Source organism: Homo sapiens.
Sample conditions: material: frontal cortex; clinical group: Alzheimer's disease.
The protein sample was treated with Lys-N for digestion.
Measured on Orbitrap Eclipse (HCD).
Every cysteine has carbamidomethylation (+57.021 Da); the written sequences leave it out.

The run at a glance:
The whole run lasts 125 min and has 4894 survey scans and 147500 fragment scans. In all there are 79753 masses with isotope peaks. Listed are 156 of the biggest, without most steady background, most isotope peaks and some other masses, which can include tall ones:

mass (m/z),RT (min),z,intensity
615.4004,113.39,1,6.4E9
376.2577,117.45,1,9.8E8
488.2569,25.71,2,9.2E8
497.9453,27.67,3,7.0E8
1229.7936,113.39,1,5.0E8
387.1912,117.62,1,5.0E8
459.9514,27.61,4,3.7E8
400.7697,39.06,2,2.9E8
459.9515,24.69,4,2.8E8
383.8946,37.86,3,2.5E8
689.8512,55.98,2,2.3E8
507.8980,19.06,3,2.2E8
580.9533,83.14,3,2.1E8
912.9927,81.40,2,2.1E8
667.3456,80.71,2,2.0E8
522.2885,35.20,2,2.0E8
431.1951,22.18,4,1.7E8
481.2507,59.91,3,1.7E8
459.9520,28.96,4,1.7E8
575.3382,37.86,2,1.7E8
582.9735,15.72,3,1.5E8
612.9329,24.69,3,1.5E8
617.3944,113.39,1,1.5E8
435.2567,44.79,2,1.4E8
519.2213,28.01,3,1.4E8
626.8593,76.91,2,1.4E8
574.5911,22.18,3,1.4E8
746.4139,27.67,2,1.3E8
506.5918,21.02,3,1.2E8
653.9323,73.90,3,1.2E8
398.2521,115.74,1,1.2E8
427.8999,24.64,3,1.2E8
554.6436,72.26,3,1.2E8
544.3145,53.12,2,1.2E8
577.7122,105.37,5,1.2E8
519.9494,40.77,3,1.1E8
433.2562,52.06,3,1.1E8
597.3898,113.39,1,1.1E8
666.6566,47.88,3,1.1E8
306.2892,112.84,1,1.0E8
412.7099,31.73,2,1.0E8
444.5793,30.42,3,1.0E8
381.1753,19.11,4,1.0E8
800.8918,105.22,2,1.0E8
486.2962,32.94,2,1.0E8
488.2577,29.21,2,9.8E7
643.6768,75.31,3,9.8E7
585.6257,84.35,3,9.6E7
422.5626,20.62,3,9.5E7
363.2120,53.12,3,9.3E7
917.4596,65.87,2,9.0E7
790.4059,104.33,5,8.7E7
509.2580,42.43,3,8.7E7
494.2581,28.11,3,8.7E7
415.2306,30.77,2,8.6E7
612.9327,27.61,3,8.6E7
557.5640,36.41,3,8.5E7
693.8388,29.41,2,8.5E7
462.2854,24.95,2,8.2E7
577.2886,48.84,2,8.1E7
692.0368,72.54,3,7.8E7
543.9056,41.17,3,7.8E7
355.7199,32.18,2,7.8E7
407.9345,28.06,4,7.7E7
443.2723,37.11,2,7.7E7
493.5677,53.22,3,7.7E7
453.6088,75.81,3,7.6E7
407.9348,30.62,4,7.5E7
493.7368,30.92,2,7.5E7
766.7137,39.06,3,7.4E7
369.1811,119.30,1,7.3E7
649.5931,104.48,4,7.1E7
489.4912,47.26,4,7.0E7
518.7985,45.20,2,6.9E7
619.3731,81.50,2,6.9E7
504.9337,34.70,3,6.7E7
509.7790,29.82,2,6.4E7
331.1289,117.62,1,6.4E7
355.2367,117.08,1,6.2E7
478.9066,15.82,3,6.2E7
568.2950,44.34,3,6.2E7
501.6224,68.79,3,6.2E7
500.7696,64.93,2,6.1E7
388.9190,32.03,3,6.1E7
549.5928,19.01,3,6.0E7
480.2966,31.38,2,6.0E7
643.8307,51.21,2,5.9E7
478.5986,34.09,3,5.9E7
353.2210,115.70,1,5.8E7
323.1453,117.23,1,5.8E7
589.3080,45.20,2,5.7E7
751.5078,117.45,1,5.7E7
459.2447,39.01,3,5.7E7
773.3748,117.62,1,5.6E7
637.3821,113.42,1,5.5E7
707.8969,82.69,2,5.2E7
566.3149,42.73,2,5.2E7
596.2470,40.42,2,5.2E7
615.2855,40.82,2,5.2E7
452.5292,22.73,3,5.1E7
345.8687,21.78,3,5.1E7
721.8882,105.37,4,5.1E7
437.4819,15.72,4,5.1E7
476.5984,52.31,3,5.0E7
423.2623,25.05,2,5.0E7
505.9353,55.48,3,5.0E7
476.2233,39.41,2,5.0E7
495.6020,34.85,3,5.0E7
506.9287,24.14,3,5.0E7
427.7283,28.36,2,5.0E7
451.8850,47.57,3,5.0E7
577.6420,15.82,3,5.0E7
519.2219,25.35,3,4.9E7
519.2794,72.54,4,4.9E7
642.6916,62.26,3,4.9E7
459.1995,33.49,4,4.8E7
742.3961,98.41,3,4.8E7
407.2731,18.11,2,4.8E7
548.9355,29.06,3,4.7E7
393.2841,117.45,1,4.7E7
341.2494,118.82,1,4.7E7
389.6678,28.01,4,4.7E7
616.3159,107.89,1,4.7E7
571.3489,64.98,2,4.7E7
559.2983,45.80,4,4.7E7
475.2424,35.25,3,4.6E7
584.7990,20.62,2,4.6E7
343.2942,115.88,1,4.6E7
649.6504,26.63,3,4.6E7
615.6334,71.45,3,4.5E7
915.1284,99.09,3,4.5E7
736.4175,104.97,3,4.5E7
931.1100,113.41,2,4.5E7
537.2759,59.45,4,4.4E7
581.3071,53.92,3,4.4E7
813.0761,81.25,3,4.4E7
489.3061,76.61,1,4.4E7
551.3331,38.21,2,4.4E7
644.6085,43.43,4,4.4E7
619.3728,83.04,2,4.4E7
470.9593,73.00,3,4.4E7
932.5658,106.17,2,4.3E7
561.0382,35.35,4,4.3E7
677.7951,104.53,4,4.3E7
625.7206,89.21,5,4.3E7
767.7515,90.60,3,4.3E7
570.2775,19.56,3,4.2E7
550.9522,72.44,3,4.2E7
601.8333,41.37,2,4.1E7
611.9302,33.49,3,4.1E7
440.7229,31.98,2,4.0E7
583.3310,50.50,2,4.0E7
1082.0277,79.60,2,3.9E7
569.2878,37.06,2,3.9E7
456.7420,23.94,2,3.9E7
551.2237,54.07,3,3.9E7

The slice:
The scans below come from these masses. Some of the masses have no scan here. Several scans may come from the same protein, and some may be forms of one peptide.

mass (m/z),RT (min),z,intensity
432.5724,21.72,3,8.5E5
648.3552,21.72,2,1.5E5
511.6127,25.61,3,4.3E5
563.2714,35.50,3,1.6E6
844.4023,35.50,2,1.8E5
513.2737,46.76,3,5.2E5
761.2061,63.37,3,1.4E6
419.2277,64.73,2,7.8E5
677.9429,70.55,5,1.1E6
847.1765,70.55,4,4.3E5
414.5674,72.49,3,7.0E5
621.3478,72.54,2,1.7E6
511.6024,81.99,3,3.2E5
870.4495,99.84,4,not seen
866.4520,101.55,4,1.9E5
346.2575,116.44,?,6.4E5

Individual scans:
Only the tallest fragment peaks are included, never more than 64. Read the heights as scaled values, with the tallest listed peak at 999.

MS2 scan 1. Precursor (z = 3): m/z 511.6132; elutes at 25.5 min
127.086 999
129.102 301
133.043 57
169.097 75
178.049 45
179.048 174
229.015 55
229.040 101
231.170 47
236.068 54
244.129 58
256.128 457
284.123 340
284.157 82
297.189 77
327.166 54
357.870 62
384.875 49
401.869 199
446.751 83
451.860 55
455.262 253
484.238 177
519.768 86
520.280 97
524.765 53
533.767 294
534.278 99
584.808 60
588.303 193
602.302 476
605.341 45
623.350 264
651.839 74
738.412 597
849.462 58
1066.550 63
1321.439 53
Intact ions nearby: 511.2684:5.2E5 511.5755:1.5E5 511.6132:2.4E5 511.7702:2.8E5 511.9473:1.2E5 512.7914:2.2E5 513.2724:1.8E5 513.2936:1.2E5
Rank 1: KRQHSSQDVHVVL
Confidence: 90%
Protein: NSFL1 cofactor p47 (NSFL1C, Q9UNZ2)
Labelled peaks:
mz,ion
231.170,y_2
484.238,b_8^2
524.765,b_9-H2O^2
533.767,b_9^2
602.302,b_10^2
651.839,b_11^2
1066.550,b_9

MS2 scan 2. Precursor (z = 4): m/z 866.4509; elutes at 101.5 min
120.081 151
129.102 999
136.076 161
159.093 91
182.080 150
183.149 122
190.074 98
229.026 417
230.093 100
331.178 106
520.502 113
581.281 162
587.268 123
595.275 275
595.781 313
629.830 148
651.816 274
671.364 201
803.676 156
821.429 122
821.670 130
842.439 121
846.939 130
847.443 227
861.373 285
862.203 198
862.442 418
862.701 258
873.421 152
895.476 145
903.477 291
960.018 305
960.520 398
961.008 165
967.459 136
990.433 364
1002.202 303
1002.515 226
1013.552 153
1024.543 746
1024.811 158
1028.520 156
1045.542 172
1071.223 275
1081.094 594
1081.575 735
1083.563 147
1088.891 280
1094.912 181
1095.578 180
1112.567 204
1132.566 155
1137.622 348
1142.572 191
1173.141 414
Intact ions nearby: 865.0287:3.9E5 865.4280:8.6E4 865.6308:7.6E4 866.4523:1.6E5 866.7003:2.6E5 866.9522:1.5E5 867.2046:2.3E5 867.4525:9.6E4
Rank 1: KAMEGAGTDEKALIEILATRTNAEIRAINEAY
Confidence: 90%
Protein: Annexin A6 (ANXA6, P08133)
Labelled peaks:
mz,ion
136.076,Y immonium
182.080,y_1
331.178,b_3
595.275,b_12^2
595.781,b_12^2 isotope
651.816,b_13^2
846.939,y_15^2
847.443,y_15^2 isotope
861.373,b_9
862.203,p-NH3^4
903.477,y_16^2
960.018,y_17^2
960.520,y_17^2 isotope
1024.543,y_18^2
1081.094,y_19^2
1132.566,y_10-NH3
1137.622,y_20^2
1173.141,y_21^2

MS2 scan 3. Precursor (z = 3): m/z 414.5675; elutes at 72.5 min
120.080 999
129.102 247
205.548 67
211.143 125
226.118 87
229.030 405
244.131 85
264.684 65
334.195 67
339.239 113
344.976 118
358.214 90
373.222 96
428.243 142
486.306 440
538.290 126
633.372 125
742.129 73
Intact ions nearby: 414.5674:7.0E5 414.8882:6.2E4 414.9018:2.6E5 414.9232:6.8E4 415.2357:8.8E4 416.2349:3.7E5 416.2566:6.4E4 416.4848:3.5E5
Rank 1: KPLFFADKLY
Confidence: 90%
Protein: Annexin A6 (ANXA6, P08133)
Labelled peaks:
mz,ion
120.080,F immonium
211.143,int(PL)
244.131,int(DK)
339.239,b_3
358.214,int(PLF)
486.306,b_4
538.290,y_4
633.372,b_5

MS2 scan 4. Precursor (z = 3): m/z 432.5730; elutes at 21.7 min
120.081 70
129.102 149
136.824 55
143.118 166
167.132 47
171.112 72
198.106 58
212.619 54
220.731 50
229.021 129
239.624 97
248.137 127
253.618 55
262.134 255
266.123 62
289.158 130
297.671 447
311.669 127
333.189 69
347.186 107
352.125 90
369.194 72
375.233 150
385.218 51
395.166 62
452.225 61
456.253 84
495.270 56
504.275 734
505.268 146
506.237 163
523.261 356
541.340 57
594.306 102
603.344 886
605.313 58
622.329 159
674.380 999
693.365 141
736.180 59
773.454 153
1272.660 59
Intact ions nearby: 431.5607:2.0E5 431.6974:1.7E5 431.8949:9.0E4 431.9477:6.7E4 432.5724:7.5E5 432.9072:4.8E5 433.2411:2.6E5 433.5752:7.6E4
Rank 1: KEHGAVAVERVT
Confidence: 99%
Protein: NSFL1 cofactor p47 (NSFL1C, Q9UNZ2)
Labelled peaks:
mz,ion
143.118,int(AV-CO)
171.112,int(AV)
198.106,b_3^2
253.618,b_5-NH3^2
262.134,b_5^2
266.123,int(HGA)
311.669,b_6^2
347.186,b_7^2
375.233,y_3
385.218,int(VER)
395.166,int(EHGA)
452.225,b_4
456.253,int(AVER)
504.275,y_4
506.237,b_5-NH3
523.261,b_5
603.344,y_5
622.329,b_6
674.380,y_6
693.365,b_7
773.454,y_7

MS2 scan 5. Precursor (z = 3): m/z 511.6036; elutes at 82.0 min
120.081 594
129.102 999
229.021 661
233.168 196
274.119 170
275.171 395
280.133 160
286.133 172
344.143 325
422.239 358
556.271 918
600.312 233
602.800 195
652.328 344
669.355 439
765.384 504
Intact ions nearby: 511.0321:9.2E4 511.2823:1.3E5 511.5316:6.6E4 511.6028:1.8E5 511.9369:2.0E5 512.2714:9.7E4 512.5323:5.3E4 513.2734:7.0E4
Rank 1: KSPNELVDDLFKGA
Confidence: 90%
Protein: NSFL1 cofactor p47 (NSFL1C, Q9UNZ2)
Labelled peaks:
mz,ion
120.081,F immonium
275.171,y_3
344.143,int(DDL)
422.239,y_4
556.271,b_5
652.328,b_6-NH3
669.355,b_6

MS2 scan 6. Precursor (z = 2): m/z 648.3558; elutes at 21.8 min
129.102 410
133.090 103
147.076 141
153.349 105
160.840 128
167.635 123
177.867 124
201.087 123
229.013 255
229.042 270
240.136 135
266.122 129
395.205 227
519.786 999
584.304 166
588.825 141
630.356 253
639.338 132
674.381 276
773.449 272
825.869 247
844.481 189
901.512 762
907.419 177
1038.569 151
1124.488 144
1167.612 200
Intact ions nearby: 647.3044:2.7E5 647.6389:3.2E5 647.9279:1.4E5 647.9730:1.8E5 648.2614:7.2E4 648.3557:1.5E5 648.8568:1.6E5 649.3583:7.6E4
Rank 1: KEHGAVAVERVT
Confidence: 99%
Protein: NSFL1 cofactor p47 (NSFL1C, Q9UNZ2)
Labelled peaks:
mz,ion
240.136,b_2-H2O
266.122,int(HGA)
395.205,b_3
519.786,y_10^2
584.304,y_11^2
588.825,b_11^2
674.381,y_6
773.449,y_7
844.481,y_8
901.512,y_9
1038.569,y_10
1167.612,y_11

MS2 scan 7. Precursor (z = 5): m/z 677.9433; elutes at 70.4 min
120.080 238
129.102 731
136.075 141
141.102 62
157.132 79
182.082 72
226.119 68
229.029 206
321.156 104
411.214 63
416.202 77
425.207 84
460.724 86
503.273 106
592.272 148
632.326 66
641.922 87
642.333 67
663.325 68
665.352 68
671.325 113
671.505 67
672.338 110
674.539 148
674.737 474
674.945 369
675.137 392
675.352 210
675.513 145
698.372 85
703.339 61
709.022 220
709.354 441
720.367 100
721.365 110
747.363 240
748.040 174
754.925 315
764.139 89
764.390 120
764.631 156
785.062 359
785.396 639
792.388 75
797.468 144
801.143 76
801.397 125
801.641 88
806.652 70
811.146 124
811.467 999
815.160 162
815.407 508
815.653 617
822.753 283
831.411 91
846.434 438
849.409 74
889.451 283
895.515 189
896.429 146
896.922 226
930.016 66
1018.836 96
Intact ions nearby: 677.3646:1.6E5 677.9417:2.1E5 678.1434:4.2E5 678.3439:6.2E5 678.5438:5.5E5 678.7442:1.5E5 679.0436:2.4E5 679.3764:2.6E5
Rank 1: KGFGSDKEAILDIITSRSNRQRQEVCQSY
Confidence: 90%
Protein: Annexin A6 (ANXA6, P08133)
Labelled peaks:
mz,ion
120.080,F immonium
136.075,Y immonium
182.082,y_1
416.202,b_8-H2O^2
425.207,b_8^2
460.724,b_9^2
592.272,b_6
671.325,y_16^3
674.539,p-NH3^5
674.737,p-NH3^5 isotope
703.339,b_7-NH3
709.022,y_17^3
709.354,y_17^3 isotope
720.367,b_7
747.363,y_18^3
785.062,y_19^3
785.396,y_19^3 isotope
822.753,y_20^3
846.434,y_21^3
849.409,b_8
889.451,y_22^3

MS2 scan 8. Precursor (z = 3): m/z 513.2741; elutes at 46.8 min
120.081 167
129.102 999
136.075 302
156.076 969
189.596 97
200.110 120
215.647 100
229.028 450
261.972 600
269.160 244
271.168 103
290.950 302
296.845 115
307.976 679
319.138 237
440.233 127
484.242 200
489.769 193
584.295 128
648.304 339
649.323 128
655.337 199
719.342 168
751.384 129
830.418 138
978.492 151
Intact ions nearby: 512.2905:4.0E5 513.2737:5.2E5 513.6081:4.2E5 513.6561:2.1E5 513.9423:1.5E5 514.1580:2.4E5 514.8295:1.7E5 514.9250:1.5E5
Rank 1: KLTDIHGNVLQYH
Confidence: 99%
Protein: 3'(2'),5'-bisphosphate nucleotidase 1 (BPNT1, O95861)
Labelled peaks:
mz,ion
136.075,Y immonium
156.076,y_1
319.138,y_2
440.233,b_8^2
484.242,y_8^2
489.769,b_9^2
830.418,y_7

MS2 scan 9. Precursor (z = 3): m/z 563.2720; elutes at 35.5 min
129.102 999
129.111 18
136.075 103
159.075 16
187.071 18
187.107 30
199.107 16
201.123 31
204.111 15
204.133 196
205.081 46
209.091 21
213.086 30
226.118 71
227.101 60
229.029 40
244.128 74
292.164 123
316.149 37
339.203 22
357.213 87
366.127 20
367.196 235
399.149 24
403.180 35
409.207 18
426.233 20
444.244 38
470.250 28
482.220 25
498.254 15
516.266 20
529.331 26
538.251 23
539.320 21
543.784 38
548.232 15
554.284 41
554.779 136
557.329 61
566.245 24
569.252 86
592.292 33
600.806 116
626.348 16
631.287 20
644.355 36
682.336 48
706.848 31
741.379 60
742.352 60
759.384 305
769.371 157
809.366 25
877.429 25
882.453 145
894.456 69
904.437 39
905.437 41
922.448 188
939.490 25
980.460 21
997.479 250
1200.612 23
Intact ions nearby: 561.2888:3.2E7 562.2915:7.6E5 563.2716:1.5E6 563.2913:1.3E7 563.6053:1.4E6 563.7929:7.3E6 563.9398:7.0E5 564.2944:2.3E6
Rank 1: KGTVRPANDFNPDADA
Confidence: 90%
Protein: Annexin A6 (ANXA6, P08133)
Labelled peaks:
mz,ion
129.111,R immonium
187.071,y_2-H2O
205.081,y_2
470.250,b_9^2
543.784,b_10^2
592.292,b_11-NH3^2
600.806,b_11^2
706.848,b_13^2
742.352,b_14^2
939.490,b_9
1200.612,b_11
Further peaks fit a co-eluting peptide: KDISLSDYKG (2+, m/z 563.29): y_2 204.133, b_2 244.128, b_3 357.213, y_3 367.196, b_4 444.244, y_4 482.220, b_5 557.329, y_5 569.252, b_6 644.355, y_6 682.336, b_7 759.384, y_7 769.371, y_8 882.453, b_8 922.448, y_9 997.479

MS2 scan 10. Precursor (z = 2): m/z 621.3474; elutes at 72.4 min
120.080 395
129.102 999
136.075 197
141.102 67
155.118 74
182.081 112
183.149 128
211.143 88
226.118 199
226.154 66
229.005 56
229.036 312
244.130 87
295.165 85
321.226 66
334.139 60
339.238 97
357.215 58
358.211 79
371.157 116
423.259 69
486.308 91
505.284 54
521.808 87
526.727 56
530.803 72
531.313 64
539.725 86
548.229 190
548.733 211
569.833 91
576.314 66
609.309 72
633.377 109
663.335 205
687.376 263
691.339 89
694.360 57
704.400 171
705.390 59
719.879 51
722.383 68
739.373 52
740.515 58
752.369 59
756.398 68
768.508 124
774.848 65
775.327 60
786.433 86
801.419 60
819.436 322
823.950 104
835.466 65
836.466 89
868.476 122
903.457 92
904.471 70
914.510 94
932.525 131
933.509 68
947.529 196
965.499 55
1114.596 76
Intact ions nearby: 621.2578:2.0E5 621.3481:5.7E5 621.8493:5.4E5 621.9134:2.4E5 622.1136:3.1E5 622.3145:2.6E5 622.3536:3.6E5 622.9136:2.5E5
Same neutral mass as scan 3, at another charge and at about the same time. Recurring here: that scan's b_3, b_4 and b_5.
Rank 1: KPLFFADKLY
Confidence: 99%
Protein: Annexin A6 (ANXA6, P08133)
Labelled peaks:
mz,ion
120.080,F immonium
136.075,Y immonium
182.081,y_1
226.154,b_2
295.165,y_2
321.226,b_3-H2O
334.139,int(FAD)
339.238,b_3
357.215,int(DKL)
358.211,int(PLF)
423.259,y_3
486.308,b_4
521.808,b_9-H2O^2
530.803,b_9^2
576.314,int(PLFFA)
633.377,b_5
687.376,b_6-NH3
691.339,int(PLFFAD)
704.400,b_6
739.373,y_6-NH3
756.398,y_6
801.419,b_7-H2O
819.436,b_7
903.457,y_7
947.529,b_8

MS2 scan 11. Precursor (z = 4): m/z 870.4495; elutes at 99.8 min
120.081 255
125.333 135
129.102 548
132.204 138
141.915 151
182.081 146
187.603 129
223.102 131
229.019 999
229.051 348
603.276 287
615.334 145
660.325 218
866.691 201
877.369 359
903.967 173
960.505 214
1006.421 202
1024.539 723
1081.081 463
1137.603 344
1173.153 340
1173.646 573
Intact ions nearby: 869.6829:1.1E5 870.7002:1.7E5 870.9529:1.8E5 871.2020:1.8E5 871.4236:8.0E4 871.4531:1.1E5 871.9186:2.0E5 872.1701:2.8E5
Relative to scan 2, the neutral mass is about 15.99 Da heavier. The peaks in common include that scan's y_1, y_18^2 and y_19^2. Shifted by that mass, divided by the ion's charge: that scan's b_9 to 877.369, b_12^2 to 603.276.
Rank 1: KAM[+15.9949]EGAGTDEKALIEILATRTNAEIRAINEAY
Confidence: 60%
Protein: Annexin A6 (ANXA6, P08133), if the peptide is right
Labelled peaks:
mz,ion
182.081,y_1
603.276,b_12^2
877.369,b_9
1006.421,b_10
1024.539,y_18^2
1081.081,y_19^2

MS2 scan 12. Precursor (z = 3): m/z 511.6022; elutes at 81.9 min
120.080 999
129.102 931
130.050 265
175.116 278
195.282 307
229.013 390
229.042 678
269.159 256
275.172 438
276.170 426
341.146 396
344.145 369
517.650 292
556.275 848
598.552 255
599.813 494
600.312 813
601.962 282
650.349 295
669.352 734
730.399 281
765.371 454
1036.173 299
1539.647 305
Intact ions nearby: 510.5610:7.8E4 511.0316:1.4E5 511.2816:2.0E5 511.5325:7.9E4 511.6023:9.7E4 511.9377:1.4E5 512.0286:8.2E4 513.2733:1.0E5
The same precursor as scan 5 and at about the same time. Shared peaks include that scan's b_5, b_6 and y_3.
Rank 1: KSPNELVDDLFKGA
Confidence: 90%
Protein: NSFL1 cofactor p47 (NSFL1C, Q9UNZ2)
Labelled peaks:
mz,ion
120.080,F immonium
275.172,y_3
341.146,int(PNE)
344.145,int(DDL)
556.275,b_5
650.349,y_6
669.352,b_6
765.371,y_7

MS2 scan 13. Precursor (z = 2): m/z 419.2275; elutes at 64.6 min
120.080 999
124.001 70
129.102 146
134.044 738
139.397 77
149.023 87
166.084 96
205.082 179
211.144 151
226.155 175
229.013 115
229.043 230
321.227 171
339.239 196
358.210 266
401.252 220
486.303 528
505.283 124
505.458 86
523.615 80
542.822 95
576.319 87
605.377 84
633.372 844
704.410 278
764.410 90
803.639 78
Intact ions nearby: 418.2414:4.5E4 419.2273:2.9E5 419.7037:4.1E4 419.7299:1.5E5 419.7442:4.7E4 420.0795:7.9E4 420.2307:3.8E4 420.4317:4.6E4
Compared with scan 10, the neutral mass is about 404.24 Da lighter. The peaks in common include that scan's b_2, b_3, b_4, b_5 and b_6.
Rank 1: KPLFFAD
Confidence: 98%
Protein: Annexin A6 (ANXA6, P08133)
Labelled peaks:
mz,ion
120.080,F immonium
134.044,y_1
205.082,y_2
211.144,int(PL)
226.155,b_2
321.227,b_3-H2O
339.239,b_3
358.210,int(PLF)
486.303,b_4
576.319,int(PLFFA)
605.377,a_5
633.372,b_5
704.410,b_6

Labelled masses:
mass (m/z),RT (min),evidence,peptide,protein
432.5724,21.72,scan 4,KEHGAVAVERVT,NSFL1C
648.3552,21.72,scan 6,KEHGAVAVERVT,NSFL1C
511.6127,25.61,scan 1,KRQHSSQDVHVVL,NSFL1C
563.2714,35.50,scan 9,KGTVRPANDFNPDADA,ANXA6
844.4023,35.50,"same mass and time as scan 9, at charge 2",KGTVRPANDFNPDADA,ANXA6
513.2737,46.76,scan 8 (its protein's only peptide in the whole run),KLTDIHGNVLQYH,BPNT1 (rests on one peptide)
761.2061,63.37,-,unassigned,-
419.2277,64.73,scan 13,KPLFFAD,ANXA6
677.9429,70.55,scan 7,KGFGSDKEAILDIITSRSNRQRQEVCQSY,ANXA6
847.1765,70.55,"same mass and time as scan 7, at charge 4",KGFGSDKEAILDIITSRSNRQRQEVCQSY,ANXA6
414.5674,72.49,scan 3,KPLFFADKLY,ANXA6
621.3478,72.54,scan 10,KPLFFADKLY,ANXA6
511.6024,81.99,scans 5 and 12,KSPNELVDDLFKGA,NSFL1C
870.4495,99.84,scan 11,KAM[+15.9949]EGAGTDEKALIEILATRTNAEIRAINEAY (uncertain),"ANXA6, if the peptide is right"
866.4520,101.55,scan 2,KAMEGAGTDEKALIEILATRTNAEIRAINEAY,ANXA6
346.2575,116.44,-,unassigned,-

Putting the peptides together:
- Scans 1, 4, 5, 6 and 12: 3 peptides of NSFL1 cofactor p47 (NSFL1C, Q9UNZ2). These scans cover residues 113-138 and 172-184 of its 370 residues.
- Scans 2, 3, 7, 9, 10 and 13: 5 peptides of Annexin A6 (ANXA6, P08133). These scans cover residues 34-62, 354-369, 446-477 and 600-609 of its 673 residues. Scan 11 may belong here too.